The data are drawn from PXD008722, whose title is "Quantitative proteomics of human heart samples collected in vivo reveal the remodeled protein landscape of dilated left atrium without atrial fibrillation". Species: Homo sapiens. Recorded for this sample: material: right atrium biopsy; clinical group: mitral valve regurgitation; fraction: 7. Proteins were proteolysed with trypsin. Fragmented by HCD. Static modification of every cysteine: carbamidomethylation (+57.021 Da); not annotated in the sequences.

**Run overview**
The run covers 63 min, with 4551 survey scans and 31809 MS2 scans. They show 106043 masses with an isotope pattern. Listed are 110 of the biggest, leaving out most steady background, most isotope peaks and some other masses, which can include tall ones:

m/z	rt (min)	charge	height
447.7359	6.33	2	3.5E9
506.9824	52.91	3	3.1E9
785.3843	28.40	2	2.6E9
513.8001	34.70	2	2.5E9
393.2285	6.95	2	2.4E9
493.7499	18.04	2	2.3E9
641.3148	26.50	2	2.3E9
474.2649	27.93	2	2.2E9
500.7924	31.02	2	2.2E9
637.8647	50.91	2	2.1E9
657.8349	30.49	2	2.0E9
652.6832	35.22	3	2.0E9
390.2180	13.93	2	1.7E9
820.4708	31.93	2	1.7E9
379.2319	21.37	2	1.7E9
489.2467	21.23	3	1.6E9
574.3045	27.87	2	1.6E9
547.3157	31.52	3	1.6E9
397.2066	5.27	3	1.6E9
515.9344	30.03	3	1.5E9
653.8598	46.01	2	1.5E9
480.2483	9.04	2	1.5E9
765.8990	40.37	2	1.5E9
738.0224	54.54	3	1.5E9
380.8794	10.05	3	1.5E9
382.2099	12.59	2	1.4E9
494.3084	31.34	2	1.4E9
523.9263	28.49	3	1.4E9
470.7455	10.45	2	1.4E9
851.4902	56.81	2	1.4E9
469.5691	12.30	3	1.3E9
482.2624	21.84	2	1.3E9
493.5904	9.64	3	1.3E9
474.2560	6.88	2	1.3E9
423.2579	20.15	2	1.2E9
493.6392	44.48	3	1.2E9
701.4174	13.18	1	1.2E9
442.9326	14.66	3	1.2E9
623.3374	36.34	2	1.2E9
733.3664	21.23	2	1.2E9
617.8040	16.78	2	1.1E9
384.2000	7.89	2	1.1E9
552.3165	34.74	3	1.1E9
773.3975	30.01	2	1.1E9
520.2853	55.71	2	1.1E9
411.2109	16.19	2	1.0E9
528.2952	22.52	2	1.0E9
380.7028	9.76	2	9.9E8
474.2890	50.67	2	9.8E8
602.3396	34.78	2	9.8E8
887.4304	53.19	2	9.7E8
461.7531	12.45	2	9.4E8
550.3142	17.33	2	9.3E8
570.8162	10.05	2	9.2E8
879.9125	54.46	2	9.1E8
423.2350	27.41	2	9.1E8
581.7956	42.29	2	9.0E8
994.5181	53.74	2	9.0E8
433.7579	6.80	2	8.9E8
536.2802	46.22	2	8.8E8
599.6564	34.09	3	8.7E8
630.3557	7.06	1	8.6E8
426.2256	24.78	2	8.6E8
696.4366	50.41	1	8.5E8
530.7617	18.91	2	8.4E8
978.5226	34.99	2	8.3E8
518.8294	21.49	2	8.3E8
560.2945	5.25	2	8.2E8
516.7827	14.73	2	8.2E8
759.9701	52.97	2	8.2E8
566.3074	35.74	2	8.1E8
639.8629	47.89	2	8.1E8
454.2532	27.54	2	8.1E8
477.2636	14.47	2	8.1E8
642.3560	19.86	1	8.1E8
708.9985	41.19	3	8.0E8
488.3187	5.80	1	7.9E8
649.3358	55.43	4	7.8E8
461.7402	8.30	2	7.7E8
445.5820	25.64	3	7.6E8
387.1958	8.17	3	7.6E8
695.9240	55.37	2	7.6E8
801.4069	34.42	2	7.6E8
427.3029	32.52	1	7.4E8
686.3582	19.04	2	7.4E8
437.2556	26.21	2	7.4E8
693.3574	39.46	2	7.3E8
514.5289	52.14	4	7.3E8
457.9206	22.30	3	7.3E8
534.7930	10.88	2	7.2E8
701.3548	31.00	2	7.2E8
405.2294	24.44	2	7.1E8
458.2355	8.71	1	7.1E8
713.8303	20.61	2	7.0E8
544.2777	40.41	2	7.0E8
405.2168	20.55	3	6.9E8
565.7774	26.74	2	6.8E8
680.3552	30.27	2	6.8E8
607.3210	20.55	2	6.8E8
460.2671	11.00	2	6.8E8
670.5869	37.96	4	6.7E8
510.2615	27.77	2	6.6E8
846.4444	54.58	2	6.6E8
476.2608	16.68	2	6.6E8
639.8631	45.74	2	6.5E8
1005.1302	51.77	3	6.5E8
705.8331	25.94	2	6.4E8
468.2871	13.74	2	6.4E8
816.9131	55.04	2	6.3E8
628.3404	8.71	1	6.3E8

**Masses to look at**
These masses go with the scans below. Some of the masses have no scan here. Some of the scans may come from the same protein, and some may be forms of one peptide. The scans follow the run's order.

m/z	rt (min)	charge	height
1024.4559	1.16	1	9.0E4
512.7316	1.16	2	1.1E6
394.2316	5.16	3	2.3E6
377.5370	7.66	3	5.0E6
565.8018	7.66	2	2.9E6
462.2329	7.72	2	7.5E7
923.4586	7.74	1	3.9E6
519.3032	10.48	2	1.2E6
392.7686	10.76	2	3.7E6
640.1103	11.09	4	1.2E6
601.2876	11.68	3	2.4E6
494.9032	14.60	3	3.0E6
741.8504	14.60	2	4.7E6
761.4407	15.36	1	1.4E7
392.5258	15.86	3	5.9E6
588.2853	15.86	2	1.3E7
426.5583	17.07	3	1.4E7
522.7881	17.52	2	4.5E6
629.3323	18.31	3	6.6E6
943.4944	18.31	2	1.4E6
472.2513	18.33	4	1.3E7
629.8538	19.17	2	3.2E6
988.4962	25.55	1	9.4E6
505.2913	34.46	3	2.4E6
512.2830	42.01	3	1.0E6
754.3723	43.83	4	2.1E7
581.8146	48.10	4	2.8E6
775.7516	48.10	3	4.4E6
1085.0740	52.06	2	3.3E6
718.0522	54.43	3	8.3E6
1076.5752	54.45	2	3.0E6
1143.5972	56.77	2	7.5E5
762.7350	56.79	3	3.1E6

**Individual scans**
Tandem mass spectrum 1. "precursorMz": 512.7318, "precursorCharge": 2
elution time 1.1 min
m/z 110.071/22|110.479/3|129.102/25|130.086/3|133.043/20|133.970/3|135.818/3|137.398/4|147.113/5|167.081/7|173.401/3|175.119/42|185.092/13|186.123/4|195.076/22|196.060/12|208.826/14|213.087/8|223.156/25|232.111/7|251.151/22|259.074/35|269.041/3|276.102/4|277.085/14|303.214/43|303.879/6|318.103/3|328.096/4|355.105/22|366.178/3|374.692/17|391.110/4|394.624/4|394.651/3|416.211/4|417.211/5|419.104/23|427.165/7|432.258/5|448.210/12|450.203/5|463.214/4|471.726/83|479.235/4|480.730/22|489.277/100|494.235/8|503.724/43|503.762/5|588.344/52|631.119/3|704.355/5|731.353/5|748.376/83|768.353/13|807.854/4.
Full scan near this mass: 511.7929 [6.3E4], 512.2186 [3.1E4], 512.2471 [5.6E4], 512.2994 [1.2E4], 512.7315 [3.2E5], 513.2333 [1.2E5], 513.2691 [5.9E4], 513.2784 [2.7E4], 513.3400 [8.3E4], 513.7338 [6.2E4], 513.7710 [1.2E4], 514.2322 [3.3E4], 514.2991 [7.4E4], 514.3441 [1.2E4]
Peak labels:
175.119	y1
303.214	y2
432.258	y3
489.277	y4
588.344	y5
748.376	y6
374.692	y6++
448.210	y7++
277.085	b2
731.353	y6-NH3
366.178	y6-NH3++
416.211	y7-CH4SO++
213.087	b2-CH4SO
259.074	b2-H2O
419.104	b3-H2O
480.730	p-CH4SO++
503.724	p-H2O++
133.043	immonium C(cam)
Sequences that fit:
1. EM(+15.99)CVGEKR [0.99]
From: Peptidyl-prolyl cis-trans isomerase FKBP9 (FKBP9, O95302) (or a close relative)

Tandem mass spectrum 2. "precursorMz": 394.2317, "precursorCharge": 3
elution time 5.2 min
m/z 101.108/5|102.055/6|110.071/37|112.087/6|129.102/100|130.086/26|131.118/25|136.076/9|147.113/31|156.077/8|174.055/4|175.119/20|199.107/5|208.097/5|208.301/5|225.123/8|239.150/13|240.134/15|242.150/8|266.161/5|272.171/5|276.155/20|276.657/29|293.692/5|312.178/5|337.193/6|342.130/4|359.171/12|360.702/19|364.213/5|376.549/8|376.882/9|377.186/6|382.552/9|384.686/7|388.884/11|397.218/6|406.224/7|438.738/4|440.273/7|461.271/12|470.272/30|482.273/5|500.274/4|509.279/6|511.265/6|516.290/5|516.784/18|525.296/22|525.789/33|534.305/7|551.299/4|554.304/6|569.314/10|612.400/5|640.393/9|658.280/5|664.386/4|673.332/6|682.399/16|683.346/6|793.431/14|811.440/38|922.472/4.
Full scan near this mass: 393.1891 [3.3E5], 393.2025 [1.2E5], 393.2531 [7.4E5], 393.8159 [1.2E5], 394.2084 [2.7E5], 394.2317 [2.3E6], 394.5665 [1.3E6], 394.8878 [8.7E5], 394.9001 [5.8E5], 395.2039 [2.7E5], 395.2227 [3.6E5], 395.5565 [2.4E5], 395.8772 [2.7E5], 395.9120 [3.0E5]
Peak labels:
147.113	y1
440.273	y3
569.314	y4
682.399	y5
811.440	y6
406.224	y6++
470.272	y7++
534.305	y8++
242.150	b2
129.102	y1-H2O
130.086	y1-NH3
266.161	y2-H2O
551.299	y4-H2O
276.155	y4-H2O++
664.386	y5-H2O
793.431	y6-H2O
397.218	y6-H2O++
461.271	y7-H2O++
525.296	y8-H2O++
525.789	y8-NH3++
225.123	b2-NH3
509.279	b8-NH3++
500.274	internal-KEIE
101.108	immonium K
102.055	immonium E
110.071	immonium H
112.087	immonium R-NH3
Sequences that fit:
1. LQKEIERHK [0.99]
From: ATPase inhibitor, mitochondrial (ATP5IF1, Q9UII2)

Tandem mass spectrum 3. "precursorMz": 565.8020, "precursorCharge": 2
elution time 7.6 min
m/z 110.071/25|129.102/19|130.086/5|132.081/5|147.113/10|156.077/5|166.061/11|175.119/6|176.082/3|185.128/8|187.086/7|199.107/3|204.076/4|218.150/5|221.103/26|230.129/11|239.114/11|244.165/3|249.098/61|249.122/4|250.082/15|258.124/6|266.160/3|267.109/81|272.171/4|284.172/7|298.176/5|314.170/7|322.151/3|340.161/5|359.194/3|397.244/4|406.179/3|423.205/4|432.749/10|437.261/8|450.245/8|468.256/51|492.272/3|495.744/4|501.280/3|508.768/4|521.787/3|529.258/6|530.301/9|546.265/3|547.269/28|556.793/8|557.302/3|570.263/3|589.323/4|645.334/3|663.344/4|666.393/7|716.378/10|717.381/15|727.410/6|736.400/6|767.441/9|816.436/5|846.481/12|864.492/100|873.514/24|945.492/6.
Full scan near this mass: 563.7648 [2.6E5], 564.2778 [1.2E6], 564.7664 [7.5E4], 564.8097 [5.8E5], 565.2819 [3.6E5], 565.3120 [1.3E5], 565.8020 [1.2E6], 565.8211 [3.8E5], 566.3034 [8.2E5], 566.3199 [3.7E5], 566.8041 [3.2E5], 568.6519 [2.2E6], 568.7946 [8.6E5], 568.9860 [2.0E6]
Peak labels:
147.113	y1
284.172	y2
468.256	y4
666.393	y6
767.441	y7
864.492	y8
432.749	y8++
501.280	y9++
267.109	b2
663.344	b6
129.102	y1-H2O
130.086	y1-NH3
266.160	y2-H2O
450.245	y4-H2O
846.481	y8-H2O
492.272	y9-H2O++
249.098	b2-H2O
546.265	b5-H2O
645.334	b6-H2O
239.114	a2
556.793	p-H2O++
199.107	internal-PT
298.176	internal-PTV
322.151	internal-PSH
397.244	internal-PTVV
110.071	immonium H
Sequences that fit:
1. EHPTVVPSHK [0.99]
From: Chloride channel CLIC-like protein 1 (CLCC1, Q96S66)

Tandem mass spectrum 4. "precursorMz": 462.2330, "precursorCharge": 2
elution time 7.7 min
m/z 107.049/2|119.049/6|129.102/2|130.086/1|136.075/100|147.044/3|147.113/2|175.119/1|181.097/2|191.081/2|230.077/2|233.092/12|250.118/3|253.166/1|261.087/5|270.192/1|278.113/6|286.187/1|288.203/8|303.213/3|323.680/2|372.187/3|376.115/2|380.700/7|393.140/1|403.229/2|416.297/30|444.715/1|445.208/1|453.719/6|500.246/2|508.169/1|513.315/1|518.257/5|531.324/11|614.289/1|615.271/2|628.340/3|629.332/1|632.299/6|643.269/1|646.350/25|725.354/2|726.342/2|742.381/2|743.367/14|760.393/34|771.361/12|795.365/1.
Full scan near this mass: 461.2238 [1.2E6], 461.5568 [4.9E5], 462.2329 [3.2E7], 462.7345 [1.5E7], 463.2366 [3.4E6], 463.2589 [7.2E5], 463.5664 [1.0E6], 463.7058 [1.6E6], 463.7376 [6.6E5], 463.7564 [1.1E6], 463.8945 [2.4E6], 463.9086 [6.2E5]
Peak labels:
147.113	y1
303.213	y2
416.297	y3
531.324	y4
646.350	y5
323.680	y5++
760.393	y6
380.700	y6++
278.113	b2
393.140	b3
508.169	b4
129.102	y1-H2O
130.086	y1-NH3
286.187	y2-NH3
513.315	y4-H2O
628.340	y5-H2O
742.381	y6-H2O
743.367	y6-NH3
372.187	y6-NH3++
261.087	b2-NH3
376.115	b3-NH3
250.118	a2
453.719	p-NH3++
230.077	internal-ND
270.192	internal-IR
500.246	internal-DDIR
136.075	immonium Y
Sequences that fit:
1. YNDDIRK [0.99]
From: Mitochondrial fission 1 protein (FIS1, Q9Y3D6)

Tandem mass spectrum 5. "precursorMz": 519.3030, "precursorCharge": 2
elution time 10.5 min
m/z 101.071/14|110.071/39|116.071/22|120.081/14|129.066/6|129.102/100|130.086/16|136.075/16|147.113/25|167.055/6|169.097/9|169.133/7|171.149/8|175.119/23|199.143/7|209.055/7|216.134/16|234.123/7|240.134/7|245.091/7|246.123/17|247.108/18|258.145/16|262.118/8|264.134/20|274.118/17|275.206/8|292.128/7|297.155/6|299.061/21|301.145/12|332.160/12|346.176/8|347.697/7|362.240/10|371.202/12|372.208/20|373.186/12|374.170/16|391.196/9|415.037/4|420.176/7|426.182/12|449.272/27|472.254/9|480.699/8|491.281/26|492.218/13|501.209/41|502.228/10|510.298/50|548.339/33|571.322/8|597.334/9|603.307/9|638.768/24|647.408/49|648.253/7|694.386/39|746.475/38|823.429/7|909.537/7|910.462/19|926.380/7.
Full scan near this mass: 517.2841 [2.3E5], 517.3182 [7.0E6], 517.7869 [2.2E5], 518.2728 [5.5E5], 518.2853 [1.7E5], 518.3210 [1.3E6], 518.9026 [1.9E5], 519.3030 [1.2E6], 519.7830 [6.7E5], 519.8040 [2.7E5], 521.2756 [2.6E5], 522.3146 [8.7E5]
Peak labels:
147.113	y1
275.206	y2
362.240	y3
449.272	y4
548.339	y5
647.408	y6
746.475	y7
909.537	y8
292.128	b2
391.196	b3
129.102	y1-H2O
130.086	y1-NH3
216.134	y4-H2O++
274.118	b2-H2O
373.186	b3-H2O
374.170	b3-NH3
472.254	b4-H2O
571.322	b5-H2O
101.071	a1
264.134	a2
510.298	p-H2O++
136.075	immonium Y
Sequences that fit:
1. QYVVVSSKK [0.99]
From: Rho-associated protein kinase 1 (ROCK1, Q13464)

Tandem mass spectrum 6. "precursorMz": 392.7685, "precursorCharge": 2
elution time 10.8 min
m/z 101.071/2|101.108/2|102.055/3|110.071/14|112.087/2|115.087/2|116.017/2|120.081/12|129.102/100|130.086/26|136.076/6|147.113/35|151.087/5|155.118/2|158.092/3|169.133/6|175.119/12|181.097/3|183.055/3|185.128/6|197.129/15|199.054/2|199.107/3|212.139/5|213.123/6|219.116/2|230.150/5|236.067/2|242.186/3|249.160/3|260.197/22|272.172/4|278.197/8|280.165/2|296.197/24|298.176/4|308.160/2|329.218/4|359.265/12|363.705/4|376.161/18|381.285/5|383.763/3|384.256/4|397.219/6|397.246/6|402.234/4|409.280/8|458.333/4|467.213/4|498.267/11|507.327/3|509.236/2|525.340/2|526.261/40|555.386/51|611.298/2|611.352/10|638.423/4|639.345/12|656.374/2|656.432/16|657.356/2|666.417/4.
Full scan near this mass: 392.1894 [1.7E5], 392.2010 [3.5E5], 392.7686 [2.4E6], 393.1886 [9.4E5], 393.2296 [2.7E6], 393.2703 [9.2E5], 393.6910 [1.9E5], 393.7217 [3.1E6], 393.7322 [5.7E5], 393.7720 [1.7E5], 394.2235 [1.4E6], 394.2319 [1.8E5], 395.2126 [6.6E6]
Peak labels:
147.113	y1
260.197	y2
359.265	y3
458.333	y4
555.386	y5
278.197	y5++
656.432	y6
230.150	b2
525.340	b5
638.423	b6
129.102	y1-H2O
130.086	y1-NH3
242.186	y2-H2O
212.139	b2-H2O
213.123	b2-NH3
507.327	b5-H2O
101.108	a1
383.763	p-H2O++
384.256	p-NH3++
280.165	internal-TPV-H2O
296.197	internal-PVV
298.176	internal-TPV
397.246	internal-TPVV
409.280	internal-PVVL
Sequences that fit:
1. KTPVVLK [0.99]
From: Nucleoside diphosphate phosphatase ENTPD5 (ENTPD5, O75356)

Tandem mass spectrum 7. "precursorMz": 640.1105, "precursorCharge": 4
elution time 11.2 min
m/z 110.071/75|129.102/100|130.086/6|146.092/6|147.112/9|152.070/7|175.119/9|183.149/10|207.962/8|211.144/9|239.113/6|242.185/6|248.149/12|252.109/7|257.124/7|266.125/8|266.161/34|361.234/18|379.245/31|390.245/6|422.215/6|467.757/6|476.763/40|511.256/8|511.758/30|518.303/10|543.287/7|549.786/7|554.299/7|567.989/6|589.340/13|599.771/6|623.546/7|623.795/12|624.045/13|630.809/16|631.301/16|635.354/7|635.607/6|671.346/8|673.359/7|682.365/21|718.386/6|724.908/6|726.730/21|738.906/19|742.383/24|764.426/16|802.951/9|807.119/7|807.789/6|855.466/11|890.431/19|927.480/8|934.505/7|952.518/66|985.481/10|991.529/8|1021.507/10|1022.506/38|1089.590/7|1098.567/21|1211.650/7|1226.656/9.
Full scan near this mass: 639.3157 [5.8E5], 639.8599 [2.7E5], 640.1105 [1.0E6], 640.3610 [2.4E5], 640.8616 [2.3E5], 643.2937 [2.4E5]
Peak labels: none
Sequences that fit: no reliable match

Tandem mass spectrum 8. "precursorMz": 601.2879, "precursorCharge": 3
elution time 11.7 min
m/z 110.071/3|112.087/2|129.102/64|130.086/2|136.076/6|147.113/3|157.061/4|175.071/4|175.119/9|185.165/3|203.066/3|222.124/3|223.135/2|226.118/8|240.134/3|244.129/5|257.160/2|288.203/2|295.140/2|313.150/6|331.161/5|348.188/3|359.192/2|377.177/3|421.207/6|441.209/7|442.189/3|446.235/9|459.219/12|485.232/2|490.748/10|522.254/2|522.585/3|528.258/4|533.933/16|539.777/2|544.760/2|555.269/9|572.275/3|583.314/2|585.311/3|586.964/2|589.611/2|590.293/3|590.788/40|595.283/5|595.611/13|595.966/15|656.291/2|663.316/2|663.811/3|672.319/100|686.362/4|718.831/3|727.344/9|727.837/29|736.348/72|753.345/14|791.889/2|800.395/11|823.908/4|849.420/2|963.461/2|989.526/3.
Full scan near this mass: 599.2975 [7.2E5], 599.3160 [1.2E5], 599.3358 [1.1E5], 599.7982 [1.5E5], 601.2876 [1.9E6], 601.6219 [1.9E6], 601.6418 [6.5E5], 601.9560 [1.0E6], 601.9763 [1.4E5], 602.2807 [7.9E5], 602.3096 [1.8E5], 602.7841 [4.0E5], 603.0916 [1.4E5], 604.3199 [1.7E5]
Peak labels:
175.119	y1
446.235	y4
490.748	y8++
555.269	y9++
590.788	y10++
672.319	y11++
736.348	y12++
800.395	y13++
533.933	y13+++
572.275	y14+++
203.066	b2
331.161	b3
459.219	b4
727.344	b12++
585.311	y5-NH3
686.362	y6-NH3
849.420	y7-NH3
963.461	y8-NH3
663.316	y11-H2O++
663.811	y11-NH3++
727.837	y12-NH3++
791.889	y13-NH3++
313.150	b3-H2O
441.209	b4-H2O
442.189	b4-NH3
718.831	b12-NH3++
175.071	a2
595.283	p-H2O+++
595.611	p-NH3+++
244.129	internal-DK
257.160	internal-KQ
112.087	immonium R-NH3
136.076	immonium Y
Sequences that fit:
1. SDKQYAENYTRPSSR [0.99]
From: Leucine-rich repeat flightless-interacting protein 2 (LRRFIP2, Q9Y608)

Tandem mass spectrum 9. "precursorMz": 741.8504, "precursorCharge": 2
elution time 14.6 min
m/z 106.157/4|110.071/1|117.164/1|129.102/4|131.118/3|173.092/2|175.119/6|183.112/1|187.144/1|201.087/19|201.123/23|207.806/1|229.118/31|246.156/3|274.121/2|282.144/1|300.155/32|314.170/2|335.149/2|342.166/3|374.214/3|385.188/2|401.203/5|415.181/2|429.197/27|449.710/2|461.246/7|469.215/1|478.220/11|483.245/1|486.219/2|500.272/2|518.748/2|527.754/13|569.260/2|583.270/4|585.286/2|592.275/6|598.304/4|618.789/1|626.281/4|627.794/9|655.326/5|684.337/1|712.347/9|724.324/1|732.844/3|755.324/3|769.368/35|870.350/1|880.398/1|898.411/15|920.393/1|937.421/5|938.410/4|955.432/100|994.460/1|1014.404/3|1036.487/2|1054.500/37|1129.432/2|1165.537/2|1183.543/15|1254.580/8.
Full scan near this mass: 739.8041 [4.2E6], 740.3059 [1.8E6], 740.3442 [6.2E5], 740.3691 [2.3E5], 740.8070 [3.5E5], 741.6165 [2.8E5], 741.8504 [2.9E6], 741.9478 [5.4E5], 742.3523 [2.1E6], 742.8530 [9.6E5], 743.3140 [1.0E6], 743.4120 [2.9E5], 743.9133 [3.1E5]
Peak labels:
175.119	y1
246.156	y2
374.214	y3
461.246	y4
598.304	y5
655.326	y6
712.347	y7
769.368	y8
385.188	y8++
898.411	y9
449.710	y9++
955.432	y10
478.220	y10++
1054.500	y11
527.754	y11++
1183.543	y12
592.275	y12++
1254.580	y13
627.794	y13++
684.337	y14++
229.118	b2
300.155	b3
429.197	b4
585.286	b6
880.398	y9-H2O
937.421	y10-H2O
938.410	y10-NH3
469.215	y10-H2O++
1036.487	y11-H2O
518.748	y11-H2O++
1165.537	y12-H2O
583.270	y12-H2O++
618.789	y13-H2O++
282.144	b3-H2O
201.123	a2
401.203	a4
732.844	p-H2O++
173.092	internal-AE-CO
201.087	internal-AE
314.170	internal-LAE
415.181	internal-EVGE
110.071	immonium H
Sequences that fit:
1. DLAEVGEGGGHSQAR [0.99]
From: 182 kDa tankyrase-1-binding protein (TNKS1BP1, Q9C0C2)

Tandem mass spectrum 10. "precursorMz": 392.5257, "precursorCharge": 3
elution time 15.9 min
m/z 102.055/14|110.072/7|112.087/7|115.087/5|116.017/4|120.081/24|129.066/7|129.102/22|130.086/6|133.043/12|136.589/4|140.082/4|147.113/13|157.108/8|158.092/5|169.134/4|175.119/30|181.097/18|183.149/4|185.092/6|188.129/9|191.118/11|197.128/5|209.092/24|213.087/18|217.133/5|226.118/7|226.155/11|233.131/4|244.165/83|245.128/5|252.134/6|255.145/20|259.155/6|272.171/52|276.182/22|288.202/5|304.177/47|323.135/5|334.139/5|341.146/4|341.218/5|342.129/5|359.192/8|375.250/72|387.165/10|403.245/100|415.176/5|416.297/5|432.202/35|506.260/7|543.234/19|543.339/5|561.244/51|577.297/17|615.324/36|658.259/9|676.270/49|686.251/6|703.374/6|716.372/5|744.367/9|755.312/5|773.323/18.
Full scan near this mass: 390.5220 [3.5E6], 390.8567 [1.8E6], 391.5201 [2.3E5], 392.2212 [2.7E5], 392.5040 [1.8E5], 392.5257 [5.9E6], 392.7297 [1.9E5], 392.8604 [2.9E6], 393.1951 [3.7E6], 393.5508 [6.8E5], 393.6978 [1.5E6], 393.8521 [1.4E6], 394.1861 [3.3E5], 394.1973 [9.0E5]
Peak labels:
175.119	y1
272.171	y2
136.589	y2++
432.202	y3
561.244	y4
676.270	y5
773.323	y6
387.165	y6++
304.177	b2
403.245	b3
615.324	b5
744.367	b6
157.108	y1-H2O
158.092	y1-NH3
255.145	y2-NH3
415.176	y3-NH3
543.234	y4-H2O
658.259	y5-H2O
755.312	y6-H2O
276.182	a2
375.250	a3
716.372	a6
169.134	internal-VP-CO
185.092	internal-PD-CO
197.128	internal-VP
213.087	internal-PD
342.129	internal-PDE
102.055	immonium E
112.087	immonium R-NH3
120.081	immonium F
133.043	immonium C(cam)
Sequences that fit:
1. RFVPDECPR [0.99]
From: Peptidyl-prolyl cis-trans isomerase FKBP9 (FKBP9, O95302)

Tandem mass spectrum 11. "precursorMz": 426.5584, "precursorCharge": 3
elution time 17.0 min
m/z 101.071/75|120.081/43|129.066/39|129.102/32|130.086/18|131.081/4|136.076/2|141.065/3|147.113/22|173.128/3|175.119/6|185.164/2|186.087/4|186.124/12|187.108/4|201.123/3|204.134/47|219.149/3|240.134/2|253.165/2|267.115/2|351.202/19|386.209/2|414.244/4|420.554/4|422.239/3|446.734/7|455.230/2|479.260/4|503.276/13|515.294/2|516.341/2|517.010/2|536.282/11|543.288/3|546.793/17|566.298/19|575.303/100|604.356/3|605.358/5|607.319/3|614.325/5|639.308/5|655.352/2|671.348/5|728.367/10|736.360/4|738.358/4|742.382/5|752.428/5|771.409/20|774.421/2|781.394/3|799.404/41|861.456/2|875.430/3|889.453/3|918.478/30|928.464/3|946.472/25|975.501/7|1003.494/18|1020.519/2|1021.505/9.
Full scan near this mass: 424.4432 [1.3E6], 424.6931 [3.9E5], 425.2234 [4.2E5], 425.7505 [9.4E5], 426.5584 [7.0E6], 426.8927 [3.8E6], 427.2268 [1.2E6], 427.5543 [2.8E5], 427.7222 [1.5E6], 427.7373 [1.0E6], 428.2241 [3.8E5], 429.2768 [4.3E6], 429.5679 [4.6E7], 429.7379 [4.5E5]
Peak labels:
147.113	y1
204.134	y2
351.202	y3
422.239	y4
479.260	y5
240.134	y5++
536.282	y6
607.319	y7
736.360	y8
446.734	y9++
503.276	y10++
546.793	y11++
575.303	y12++
129.066	b2
186.087	b3
671.348	b7
742.382	b8
799.404	b9
129.102	y1-H2O
130.086	y1-NH3
186.124	y2-H2O
187.108	y2-NH3
875.430	y9-NH3
566.298	y12-H2O++
781.394	b9-H2O
455.230	b11-H2O++
101.071	a2
771.409	a9
420.554	p-H2O+++
173.128	internal-SI-CO
201.123	internal-SI
414.244	internal-GSIR
120.081	immonium F
Sequences that fit:
1. GAGSIREAGGAFGK [0.99]
From: ATPase inhibitor, mitochondrial (ATP5IF1, Q9UII2)

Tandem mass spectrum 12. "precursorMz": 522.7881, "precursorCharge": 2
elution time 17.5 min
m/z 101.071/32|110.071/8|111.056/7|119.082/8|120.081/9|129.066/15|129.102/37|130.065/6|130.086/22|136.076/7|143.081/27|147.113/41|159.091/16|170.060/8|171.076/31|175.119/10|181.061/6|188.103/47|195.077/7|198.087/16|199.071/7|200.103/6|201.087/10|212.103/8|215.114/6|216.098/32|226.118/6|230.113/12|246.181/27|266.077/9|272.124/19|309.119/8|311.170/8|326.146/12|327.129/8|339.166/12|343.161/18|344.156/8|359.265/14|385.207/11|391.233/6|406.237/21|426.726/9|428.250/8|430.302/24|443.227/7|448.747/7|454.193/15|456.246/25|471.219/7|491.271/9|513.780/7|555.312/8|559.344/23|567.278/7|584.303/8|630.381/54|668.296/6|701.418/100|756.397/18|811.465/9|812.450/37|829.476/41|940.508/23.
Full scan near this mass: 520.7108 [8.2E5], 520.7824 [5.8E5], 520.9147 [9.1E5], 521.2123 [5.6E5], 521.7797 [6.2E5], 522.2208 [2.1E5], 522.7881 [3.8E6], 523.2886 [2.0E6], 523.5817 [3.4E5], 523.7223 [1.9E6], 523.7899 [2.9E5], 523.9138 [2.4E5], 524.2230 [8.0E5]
Peak labels:
147.113	y1
246.181	y2
359.265	y3
430.302	y4
559.344	y5
630.381	y6
701.418	y7
829.476	y8
216.098	b2
344.156	b3
129.102	y1-H2O
130.086	y1-NH3
811.465	y8-H2O
812.450	y8-NH3
406.237	y8-H2O++
198.087	b2-H2O
199.071	b2-NH3
326.146	b3-H2O
327.129	b3-NH3
668.296	b7-H2O
188.103	a2
513.780	p-H2O++
143.081	internal-AA
200.103	internal-QA
201.087	internal-AE
212.103	internal-TQ-H2O
230.113	internal-TQ
272.124	internal-AAE
343.161	internal-AAEA
385.207	internal-AEAL
101.071	immonium Q
Sequences that fit:
1. NTQAAEALVK [0.99]
From: Dystonin (DST, Q03001)

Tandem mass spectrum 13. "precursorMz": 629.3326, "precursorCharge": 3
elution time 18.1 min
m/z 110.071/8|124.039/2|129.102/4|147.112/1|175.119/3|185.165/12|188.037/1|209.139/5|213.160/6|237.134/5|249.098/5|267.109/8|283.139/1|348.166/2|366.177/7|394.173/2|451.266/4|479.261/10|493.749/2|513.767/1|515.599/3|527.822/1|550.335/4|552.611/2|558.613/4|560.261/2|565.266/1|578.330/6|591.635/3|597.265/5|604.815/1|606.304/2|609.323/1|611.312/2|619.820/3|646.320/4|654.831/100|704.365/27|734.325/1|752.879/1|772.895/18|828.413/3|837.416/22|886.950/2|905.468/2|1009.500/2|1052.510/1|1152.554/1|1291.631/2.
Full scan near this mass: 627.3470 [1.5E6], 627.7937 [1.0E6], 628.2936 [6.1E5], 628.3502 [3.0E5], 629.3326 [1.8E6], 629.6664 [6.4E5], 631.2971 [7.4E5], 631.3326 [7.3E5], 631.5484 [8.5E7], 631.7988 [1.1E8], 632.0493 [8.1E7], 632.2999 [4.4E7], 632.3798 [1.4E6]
Peak labels:
175.119	y1
560.261	y4
513.767	y8++
606.304	y10++
654.831	y11++
704.365	y12++
772.895	y13++
515.599	y13+++
837.416	y14++
558.613	y14+++
886.950	y15++
591.635	y15+++
213.160	b2
479.261	b4
578.330	b5
1009.500	y8-NH3
1291.631	y11-NH3
646.320	y11-NH3++
828.413	y14-H2O++
185.165	a2
451.266	a4
550.335	a5
209.139	internal-HV-CO
237.134	internal-HV
249.098	internal-EH-H2O
267.109	internal-EH
283.139	internal-PGQ
348.166	internal-VEH-H2O
366.177	internal-VEH
110.071	immonium H
Sequences that fit:
1. LVEHVPGQPVRNPQCR [0.99]
From: Laminin subunit alpha-2 (LAMA2, P24043)

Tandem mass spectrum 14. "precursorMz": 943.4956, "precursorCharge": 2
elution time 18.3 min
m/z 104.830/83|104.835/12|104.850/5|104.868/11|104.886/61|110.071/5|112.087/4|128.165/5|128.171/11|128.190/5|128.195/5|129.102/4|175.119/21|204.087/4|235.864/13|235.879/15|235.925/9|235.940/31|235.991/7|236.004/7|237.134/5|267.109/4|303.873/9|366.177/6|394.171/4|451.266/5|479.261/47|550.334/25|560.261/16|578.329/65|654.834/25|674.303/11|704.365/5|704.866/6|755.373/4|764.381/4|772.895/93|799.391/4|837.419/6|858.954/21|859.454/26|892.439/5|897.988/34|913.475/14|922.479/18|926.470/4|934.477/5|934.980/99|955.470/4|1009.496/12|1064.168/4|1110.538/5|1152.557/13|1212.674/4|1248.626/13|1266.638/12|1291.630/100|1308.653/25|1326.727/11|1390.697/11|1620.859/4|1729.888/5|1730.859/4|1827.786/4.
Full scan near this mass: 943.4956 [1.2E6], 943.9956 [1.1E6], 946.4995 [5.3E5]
The same neutral mass as scan 13, at another charge and at about the same time. Recurring here: scan 13's b4, b5, y1, y4, y11++, y12++, y13++ and y14++.
Peak labels:
175.119	y1
560.261	y4
674.303	y5
1308.653	y11
654.834	y11++
704.365	y12++
772.895	y13++
837.419	y14++
479.261	b4
578.329	b5
1212.674	b11
1326.727	b12
1009.496	y8-NH3
1291.630	y11-NH3
1390.697	y12-NH3
764.381	y13-NH3++
451.266	a4
550.334	a5
934.980	p-NH3++
237.134	internal-HV
267.109	internal-EH
366.177	internal-VEH
110.071	immonium H
112.087	immonium R-NH3
704.866	y12++ isotope
Sequences that fit:
1. LVEHVPGQPVRNPQCR [0.90]
From: Laminin subunit alpha-2 (LAMA2, P24043)

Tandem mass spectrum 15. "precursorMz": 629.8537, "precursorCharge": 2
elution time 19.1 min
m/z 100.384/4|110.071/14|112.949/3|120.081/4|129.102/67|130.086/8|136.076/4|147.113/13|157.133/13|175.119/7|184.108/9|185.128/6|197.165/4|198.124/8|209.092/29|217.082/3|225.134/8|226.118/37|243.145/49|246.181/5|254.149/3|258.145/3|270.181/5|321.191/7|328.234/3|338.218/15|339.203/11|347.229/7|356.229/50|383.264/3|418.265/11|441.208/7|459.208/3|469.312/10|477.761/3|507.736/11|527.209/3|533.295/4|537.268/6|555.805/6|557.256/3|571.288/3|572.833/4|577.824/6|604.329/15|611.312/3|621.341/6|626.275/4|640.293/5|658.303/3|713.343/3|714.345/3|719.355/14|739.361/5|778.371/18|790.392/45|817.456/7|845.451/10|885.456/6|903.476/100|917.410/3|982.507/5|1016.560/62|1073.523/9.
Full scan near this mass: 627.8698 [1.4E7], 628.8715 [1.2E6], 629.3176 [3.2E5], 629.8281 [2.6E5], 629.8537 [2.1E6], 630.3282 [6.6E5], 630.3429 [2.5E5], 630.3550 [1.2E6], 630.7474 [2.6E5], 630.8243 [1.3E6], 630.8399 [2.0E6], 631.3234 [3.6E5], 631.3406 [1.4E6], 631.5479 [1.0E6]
Peak labels:
147.113	y1
246.181	y2
347.229	y3
418.265	y4
533.295	y5
604.329	y6
719.355	y7
790.392	y8
903.476	y9
1016.560	y10
572.833	y11++
243.145	b2
356.229	b3
469.312	b4
129.102	y1-H2O
130.086	y1-NH3
225.134	b2-H2O
226.118	b2-NH3
338.218	b3-H2O
339.203	b3-NH3
328.234	a3
621.341	p-NH3++
157.133	internal-IA-CO
185.128	internal-IA
Sequences that fit:
1. NKIIADADATVK [0.99]
From: Laminin subunit alpha-2 (LAMA2, P24043)

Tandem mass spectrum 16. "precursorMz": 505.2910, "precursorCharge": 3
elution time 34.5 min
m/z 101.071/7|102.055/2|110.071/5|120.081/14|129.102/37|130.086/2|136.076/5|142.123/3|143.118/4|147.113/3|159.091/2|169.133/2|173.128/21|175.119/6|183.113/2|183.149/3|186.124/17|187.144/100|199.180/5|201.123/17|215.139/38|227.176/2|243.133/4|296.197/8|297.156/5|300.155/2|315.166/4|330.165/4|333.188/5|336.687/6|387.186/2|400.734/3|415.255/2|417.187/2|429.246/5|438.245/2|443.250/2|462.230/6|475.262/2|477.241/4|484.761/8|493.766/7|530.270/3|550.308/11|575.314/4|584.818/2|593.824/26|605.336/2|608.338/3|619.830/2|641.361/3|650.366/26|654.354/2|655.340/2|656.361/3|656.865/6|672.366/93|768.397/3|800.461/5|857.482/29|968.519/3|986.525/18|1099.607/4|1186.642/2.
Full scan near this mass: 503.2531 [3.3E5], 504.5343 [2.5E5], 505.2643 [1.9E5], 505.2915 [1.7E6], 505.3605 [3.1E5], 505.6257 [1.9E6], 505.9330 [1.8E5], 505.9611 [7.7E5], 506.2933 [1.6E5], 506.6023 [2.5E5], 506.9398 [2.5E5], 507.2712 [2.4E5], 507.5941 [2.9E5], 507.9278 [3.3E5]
Peak labels:
175.119	y1
333.188	y3
462.230	y4
575.314	y5
672.366	y6
336.687	y6++
800.461	y7
400.734	y7++
857.482	y8
429.246	y8++
986.525	y9
493.766	y9++
1099.607	y10
550.308	y10++
1186.642	y11
593.824	y11++
650.366	y12++
215.139	b2
415.255	b4
654.354	y6-H2O
655.340	y6-NH3
968.519	y9-H2O
484.761	y9-H2O++
584.818	y11-H2O++
641.361	y12-H2O++
187.144	a2
173.128	internal-LS-CO
183.113	internal-LS-H2O
186.124	internal-GK
199.180	internal-LL-CO
201.123	internal-LS
227.176	internal-LL
243.133	internal-LE
297.156	internal-EGK-H2O
300.155	internal-LEG
315.166	internal-EGK
330.165	internal-SLE
387.186	internal-SLEG
443.250	internal-LSLE
102.055	immonium E
Sequences that fit:
1. TLLSLEGKPLEASR [0.99]
From: FYVE, RhoGEF and PH domain-containing protein 5 (FGD5, Q6ZNL6)

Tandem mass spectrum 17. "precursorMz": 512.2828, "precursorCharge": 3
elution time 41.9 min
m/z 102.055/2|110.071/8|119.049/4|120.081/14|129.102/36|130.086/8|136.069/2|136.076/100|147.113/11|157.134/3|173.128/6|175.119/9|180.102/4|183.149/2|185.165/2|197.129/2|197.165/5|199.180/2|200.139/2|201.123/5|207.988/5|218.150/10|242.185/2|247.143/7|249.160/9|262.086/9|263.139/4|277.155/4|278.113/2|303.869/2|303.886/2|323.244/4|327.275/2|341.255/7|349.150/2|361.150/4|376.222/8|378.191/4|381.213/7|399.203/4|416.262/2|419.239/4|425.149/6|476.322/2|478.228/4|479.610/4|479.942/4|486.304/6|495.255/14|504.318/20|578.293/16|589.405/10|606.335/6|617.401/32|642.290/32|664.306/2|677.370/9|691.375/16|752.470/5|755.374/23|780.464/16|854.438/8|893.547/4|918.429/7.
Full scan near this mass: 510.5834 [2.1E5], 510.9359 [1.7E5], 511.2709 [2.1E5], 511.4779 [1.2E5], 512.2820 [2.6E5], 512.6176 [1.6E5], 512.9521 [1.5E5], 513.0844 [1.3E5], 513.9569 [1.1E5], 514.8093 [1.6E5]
Peak labels:
147.113	y1
218.150	y2
381.213	y3
495.255	y4
642.290	y5
755.374	y6
378.191	y6++
918.429	y7
242.185	b2
341.255	b3
504.318	b4
617.401	b5
780.464	b6
893.547	b7
129.102	y1-H2O
130.086	y1-NH3
200.139	y2-H2O
201.123	y2-NH3
478.228	y4-NH3
578.293	y5-CH4SO
691.375	y6-CH4SO
854.438	y7-CH4SO
323.244	b3-H2O
486.304	b4-H2O
476.322	a4
589.405	a5
752.470	a6
249.160	internal-YL-CO
262.086	internal-M(+15.99)N
263.139	internal-VY
277.155	internal-YL
278.113	internal-NY
349.150	internal-NYA
376.222	internal-LVY
425.149	internal-M(+15.99)NY
136.076	immonium Y
Sequences that fit:
1. KLVYLYLM(+15.99)NYAK [0.99]
From: AP-1 complex subunit beta-1 (AP1B1, Q10567) (or a close relative)

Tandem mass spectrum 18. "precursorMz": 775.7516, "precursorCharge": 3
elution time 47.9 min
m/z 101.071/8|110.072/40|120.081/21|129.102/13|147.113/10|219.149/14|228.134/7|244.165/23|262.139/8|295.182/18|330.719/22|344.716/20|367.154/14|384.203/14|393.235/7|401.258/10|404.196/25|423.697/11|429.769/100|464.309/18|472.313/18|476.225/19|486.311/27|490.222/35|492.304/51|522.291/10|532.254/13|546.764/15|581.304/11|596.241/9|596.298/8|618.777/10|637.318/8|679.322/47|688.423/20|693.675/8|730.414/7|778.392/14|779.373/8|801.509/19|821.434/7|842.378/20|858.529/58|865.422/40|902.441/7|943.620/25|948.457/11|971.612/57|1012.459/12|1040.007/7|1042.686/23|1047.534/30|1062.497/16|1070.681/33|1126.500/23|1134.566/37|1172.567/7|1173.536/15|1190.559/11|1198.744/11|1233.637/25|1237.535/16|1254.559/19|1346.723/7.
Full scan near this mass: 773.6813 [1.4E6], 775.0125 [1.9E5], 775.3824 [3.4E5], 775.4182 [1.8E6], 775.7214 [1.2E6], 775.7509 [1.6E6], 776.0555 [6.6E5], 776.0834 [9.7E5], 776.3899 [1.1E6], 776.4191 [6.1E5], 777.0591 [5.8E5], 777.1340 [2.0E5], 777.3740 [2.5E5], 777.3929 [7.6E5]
Peak labels:
147.113	y1
244.165	y2
404.196	y3
532.254	y4
679.322	y5
778.392	y6
865.422	y7
1012.459	y8
1126.500	y9
1254.559	y10
393.235	b3
492.304	b4
295.182	b5++
688.423	b6
344.716	b6++
801.509	b7
401.258	b7++
858.529	b8
429.769	b8++
971.612	b9
486.311	b9++
1070.681	b10
1198.744	b11
730.414	b13++
129.102	y1-H2O
948.457	y8-CH4SO
1062.497	y9-CH4SO
1190.559	y10-CH4SO
1237.535	y10-NH3
618.777	y10-H2O++
120.081	b2-NH3++
464.309	a4
943.620	a9
1042.686	a10
228.134	internal-VQ
101.071	immonium Q
110.072	immonium H
Sequences that fit:
1. RVHVPVLGLVQNM(+15.99)SVFQCPK as its M+1 isotope [0.99]
From: Iron-sulfur cluster transfer protein NUBPL (NUBPL, Q8TB37)

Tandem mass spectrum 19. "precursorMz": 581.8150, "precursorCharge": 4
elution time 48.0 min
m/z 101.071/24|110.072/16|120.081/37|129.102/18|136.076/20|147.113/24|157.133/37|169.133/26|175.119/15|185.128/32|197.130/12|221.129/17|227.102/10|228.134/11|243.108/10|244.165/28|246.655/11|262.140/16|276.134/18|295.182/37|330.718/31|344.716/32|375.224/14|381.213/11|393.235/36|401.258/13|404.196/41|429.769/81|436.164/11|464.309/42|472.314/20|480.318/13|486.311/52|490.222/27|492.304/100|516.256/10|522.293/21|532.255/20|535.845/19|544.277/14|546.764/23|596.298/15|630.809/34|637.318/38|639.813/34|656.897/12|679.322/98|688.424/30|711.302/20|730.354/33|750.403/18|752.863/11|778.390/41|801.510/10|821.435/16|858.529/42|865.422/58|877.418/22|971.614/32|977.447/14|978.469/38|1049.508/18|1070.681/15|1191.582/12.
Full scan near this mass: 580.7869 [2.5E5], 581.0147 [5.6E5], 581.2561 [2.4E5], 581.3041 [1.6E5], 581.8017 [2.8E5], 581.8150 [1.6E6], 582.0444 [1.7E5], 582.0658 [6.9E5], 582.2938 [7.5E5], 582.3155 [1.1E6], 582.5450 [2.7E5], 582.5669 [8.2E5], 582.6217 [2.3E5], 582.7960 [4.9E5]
Peak labels:
147.113	y1
244.165	y2
404.196	y3
532.255	y4
679.322	y5
778.390	y6
865.422	y7
393.235	b3
492.304	b4
246.655	b4++
295.182	b5++
688.424	b6
344.716	b6++
801.510	b7
401.258	b7++
858.529	b8
429.769	b8++
971.614	b9
486.311	b9++
1070.681	b10
535.845	b10++
656.897	b12++
129.102	y1-H2O
120.081	b2-NH3++
375.224	b3-H2O
464.309	a4
169.133	internal-VP-CO
197.130	internal-VP
228.134	internal-VQ
243.108	internal-QN
276.134	internal-FQ
436.164	internal-FQC
480.318	internal-PVLGL
101.071	immonium Q
110.072	immonium H
Sequences that fit:
1. RVHVPVLGLVQNM(+15.99)SVFQCPK [0.99]
From: Iron-sulfur cluster transfer protein NUBPL (NUBPL, Q8TB37)
Another precursor seems to contribute: FVHSENQHLVSPEALDFLDK, charge 4, m/z 582.04; its peaks: y2 262.140, y4 522.293, y5 637.318, y6 750.403, y7 821.435, b10 1191.582

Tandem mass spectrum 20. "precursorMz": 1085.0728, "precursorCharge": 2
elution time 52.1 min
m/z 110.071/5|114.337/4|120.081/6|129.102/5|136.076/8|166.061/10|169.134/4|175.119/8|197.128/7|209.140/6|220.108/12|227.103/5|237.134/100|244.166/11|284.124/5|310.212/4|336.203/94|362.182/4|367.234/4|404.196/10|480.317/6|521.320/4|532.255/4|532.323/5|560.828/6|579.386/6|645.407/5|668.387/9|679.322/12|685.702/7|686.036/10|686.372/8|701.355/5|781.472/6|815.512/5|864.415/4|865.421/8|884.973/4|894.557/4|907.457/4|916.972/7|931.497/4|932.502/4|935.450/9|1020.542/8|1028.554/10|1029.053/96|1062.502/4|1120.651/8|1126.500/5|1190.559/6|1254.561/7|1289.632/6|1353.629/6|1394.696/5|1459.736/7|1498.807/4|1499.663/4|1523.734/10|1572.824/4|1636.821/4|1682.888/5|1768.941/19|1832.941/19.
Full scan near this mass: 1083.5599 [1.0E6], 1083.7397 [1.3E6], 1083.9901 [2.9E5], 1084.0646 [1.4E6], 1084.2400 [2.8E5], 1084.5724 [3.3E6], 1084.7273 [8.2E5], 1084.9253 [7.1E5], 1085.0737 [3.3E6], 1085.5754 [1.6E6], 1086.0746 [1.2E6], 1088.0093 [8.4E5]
Peak labels:
244.166	y2
404.196	y3
532.255	y4
679.322	y5
865.421	y7
1126.500	y9
1254.561	y10
1353.629	y11
1523.734	y13
1636.821	y14
1832.941	y16
916.972	y16++
237.134	b2
336.203	b3
532.323	b5
645.407	b6
815.512	b8
129.102	y1-H2O
1062.502	y9-CH4SO
1190.559	y10-CH4SO
1289.632	y11-CH4SO
1459.736	y13-CH4SO
1572.824	y14-CH4SO
1768.941	y16-CH4SO
884.973	y16-CH4SO++
209.140	a2
169.134	internal-VP-CO
197.128	internal-VP
310.212	internal-PVL
367.234	internal-PVLG
480.317	internal-PVLGL
579.386	internal-PVLGLV
110.071	immonium H
120.081	immonium F
Sequences that fit:
1. VHVPVLGLVQNM(+15.99)SVFQCPK as its M+1 isotope [0.99]
From: Iron-sulfur cluster transfer protein NUBPL (NUBPL, Q8TB37)

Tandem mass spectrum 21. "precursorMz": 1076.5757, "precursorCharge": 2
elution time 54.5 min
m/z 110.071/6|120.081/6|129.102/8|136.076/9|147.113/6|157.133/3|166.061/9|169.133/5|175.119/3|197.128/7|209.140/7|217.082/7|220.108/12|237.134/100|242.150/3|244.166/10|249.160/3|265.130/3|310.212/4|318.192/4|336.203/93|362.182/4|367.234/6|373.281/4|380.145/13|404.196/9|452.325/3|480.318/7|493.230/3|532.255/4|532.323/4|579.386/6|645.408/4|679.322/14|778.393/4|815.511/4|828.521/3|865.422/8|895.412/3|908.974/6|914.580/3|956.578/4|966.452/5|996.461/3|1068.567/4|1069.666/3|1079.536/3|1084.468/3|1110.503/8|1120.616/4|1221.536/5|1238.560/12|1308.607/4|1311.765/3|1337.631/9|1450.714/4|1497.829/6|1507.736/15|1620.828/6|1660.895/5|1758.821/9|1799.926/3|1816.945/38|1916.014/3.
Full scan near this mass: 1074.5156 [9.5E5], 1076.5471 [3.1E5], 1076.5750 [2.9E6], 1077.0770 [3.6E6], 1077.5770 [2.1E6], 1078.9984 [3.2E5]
Against scan 19, this peptide measures about 172.09 Da lighter. Shared peaks include that scan's y1, y2, y3, y4, y5, y6 and y7.
Peak labels:
147.113	y1
244.166	y2
404.196	y3
532.255	y4
679.322	y5
778.393	y6
865.422	y7
996.461	y8
1110.503	y9
1238.560	y10
1337.631	y11
1450.714	y12
1507.736	y13
1620.828	y14
1816.945	y16
908.974	y16++
1916.014	y17
237.134	b2
336.203	b3
532.323	b5
645.408	b6
815.511	b8
914.580	b9
129.102	y1-H2O
1221.536	y10-NH3
1799.926	y16-NH3
318.192	b3-H2O
209.140	a2
169.133	internal-VP-CO
197.128	internal-VP
310.212	internal-PVL
367.234	internal-PVLG
480.318	internal-PVLGL
579.386	internal-PVLGLV
110.071	immonium H
120.081	immonium F
Sequences that fit:
1. VHVPVLGLVQNMSVFQCPK [0.99]
From: Iron-sulfur cluster transfer protein NUBPL (NUBPL, Q8TB37)

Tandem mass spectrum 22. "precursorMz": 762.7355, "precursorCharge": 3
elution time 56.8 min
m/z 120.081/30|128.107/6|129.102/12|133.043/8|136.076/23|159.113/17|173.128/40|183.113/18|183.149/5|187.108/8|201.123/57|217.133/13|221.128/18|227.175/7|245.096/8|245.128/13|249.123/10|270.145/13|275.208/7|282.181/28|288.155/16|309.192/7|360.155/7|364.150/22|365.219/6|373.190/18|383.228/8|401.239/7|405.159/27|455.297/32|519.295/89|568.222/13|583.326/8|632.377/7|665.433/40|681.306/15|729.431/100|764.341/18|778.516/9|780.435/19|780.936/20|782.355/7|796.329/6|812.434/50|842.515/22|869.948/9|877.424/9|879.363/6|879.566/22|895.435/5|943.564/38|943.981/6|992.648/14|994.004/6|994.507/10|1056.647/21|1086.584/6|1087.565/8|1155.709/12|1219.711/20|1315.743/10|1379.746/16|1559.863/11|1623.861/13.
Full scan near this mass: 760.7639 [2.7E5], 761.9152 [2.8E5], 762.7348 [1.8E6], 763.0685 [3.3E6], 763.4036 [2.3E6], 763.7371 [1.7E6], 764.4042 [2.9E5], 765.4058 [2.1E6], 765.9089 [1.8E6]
Peak labels:
275.208	y2
519.295	y4
632.377	y5
729.431	y6
365.219	y6++
842.515	y7
943.564	y8
1056.647	y9
1219.711	y10
1379.746	y11
1623.861	y13
812.434	y13++
869.948	y14++
994.004	y16++
201.123	b2
401.239	b4
129.102	y1-H2O
455.297	y4-CH4SO
665.433	y6-CH4SO
778.516	y7-CH4SO
879.566	y8-CH4SO
992.648	y9-CH4SO
1155.709	y10-CH4SO
1315.743	y11-CH4SO
1559.863	y13-CH4SO
780.435	y13-CH4SO++
183.113	b2-H2O
282.181	b3-H2O
383.228	b4-H2O
173.128	a2
159.113	internal-SV-CO
187.108	internal-SV
217.133	internal-PF-CO
221.128	internal-TF-CO
245.096	internal-PM(+15.99)
245.128	internal-PF
249.123	internal-TF
270.145	internal-SVT-H2O
288.155	internal-SVT
360.155	internal-FDP
364.150	internal-TFD
373.190	internal-PM(+15.99)K
405.159	internal-PFC
568.222	internal-PFCY
583.326	internal-PLPM(+15.99)K
681.306	internal-PFCYL
782.355	internal-PFCYLT
120.081	immonium F
133.043	immonium C(cam)
136.076	immonium Y
780.936	y13-CH4SO++ isotope
994.507	y16++ isotope
Sequences that fit:
1. ISVTFDPFCYLTLPLPM(+15.99)KK [0.99]
From: Ubiquitin carboxyl-terminal hydrolase 15 (USP15, Q9Y4E8)

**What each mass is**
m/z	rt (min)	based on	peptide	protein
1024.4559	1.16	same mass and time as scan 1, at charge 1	EM(+15.99)CVGEKR	FKBP9 (or a close relative)
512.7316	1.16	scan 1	EM(+15.99)CVGEKR	FKBP9 (or a close relative)
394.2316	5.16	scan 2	LQKEIERHK	ATP5IF1
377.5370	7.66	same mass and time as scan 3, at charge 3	EHPTVVPSHK	CLCC1
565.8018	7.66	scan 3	EHPTVVPSHK	CLCC1
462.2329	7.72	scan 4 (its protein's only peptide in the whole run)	YNDDIRK	FIS1 (rests on one peptide)
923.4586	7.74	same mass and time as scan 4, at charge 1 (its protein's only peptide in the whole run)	YNDDIRK	FIS1 (rests on one peptide)
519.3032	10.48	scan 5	QYVVVSSKK	ROCK1
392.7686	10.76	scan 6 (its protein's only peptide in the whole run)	KTPVVLK	ENTPD5 (rests on one peptide)
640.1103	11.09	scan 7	unlabelled	-
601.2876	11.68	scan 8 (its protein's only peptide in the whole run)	SDKQYAENYTRPSSR	LRRFIP2 (rests on one peptide)
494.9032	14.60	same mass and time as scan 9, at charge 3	DLAEVGEGGGHSQAR	TNKS1BP1
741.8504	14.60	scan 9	DLAEVGEGGGHSQAR	TNKS1BP1
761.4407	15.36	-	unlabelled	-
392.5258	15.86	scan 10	RFVPDECPR	FKBP9
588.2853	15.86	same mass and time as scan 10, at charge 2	RFVPDECPR	FKBP9
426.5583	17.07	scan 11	GAGSIREAGGAFGK	ATP5IF1
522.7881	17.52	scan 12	NTQAAEALVK	DST
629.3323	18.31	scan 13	LVEHVPGQPVRNPQCR	LAMA2
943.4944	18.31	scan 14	LVEHVPGQPVRNPQCR	LAMA2
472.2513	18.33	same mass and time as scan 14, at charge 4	LVEHVPGQPVRNPQCR	LAMA2
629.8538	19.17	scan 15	NKIIADADATVK	LAMA2
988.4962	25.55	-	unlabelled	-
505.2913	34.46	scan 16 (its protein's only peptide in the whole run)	TLLSLEGKPLEASR	FGD5 (rests on one peptide)
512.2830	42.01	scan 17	KLVYLYLM(+15.99)NYAK	AP1B1 (or a close relative)
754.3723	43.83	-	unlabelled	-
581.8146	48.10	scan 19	RVHVPVLGLVQNM(+15.99)SVFQCPK	NUBPL
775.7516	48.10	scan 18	RVHVPVLGLVQNM(+15.99)SVFQCPK as its M+1 isotope	NUBPL
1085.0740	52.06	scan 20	VHVPVLGLVQNM(+15.99)SVFQCPK as its M+1 isotope	NUBPL
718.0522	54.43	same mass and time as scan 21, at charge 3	VHVPVLGLVQNMSVFQCPK	NUBPL
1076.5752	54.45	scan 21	VHVPVLGLVQNMSVFQCPK	NUBPL
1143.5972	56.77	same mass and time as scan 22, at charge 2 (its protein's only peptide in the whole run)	ISVTFDPFCYLTLPLPM(+15.99)KK	USP15 (rests on one peptide)
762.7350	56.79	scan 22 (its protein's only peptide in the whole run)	ISVTFDPFCYLTLPLPM(+15.99)KK	USP15 (rests on one peptide)

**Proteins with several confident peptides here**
- Scans 1 and 10: 2 peptides of Peptidyl-prolyl cis-trans isomerase FKBP9 (FKBP9, O95302). These scans cover residues 41-49 and 435-442 of its 570 residues. 1 of the peptides could also come from a close relative.
- Scans 2 and 11: 2 peptides of ATPase inhibitor, mitochondrial (ATP5IF1, Q9UII2). These scans cover residues 36-49 and 88-96 of its 106 residues.
- Scans 13, 14 and 15: 2 peptides of Laminin subunit alpha-2 (LAMA2, P24043). These scans cover residues 69-84 and 2089-2100 of its 3122 residues.
- Scans 18, 19, 20 and 21: 2 peptides of Iron-sulfur cluster transfer protein NUBPL (NUBPL, Q8TB37). These scans cover residues 227-246 of its 319 residues.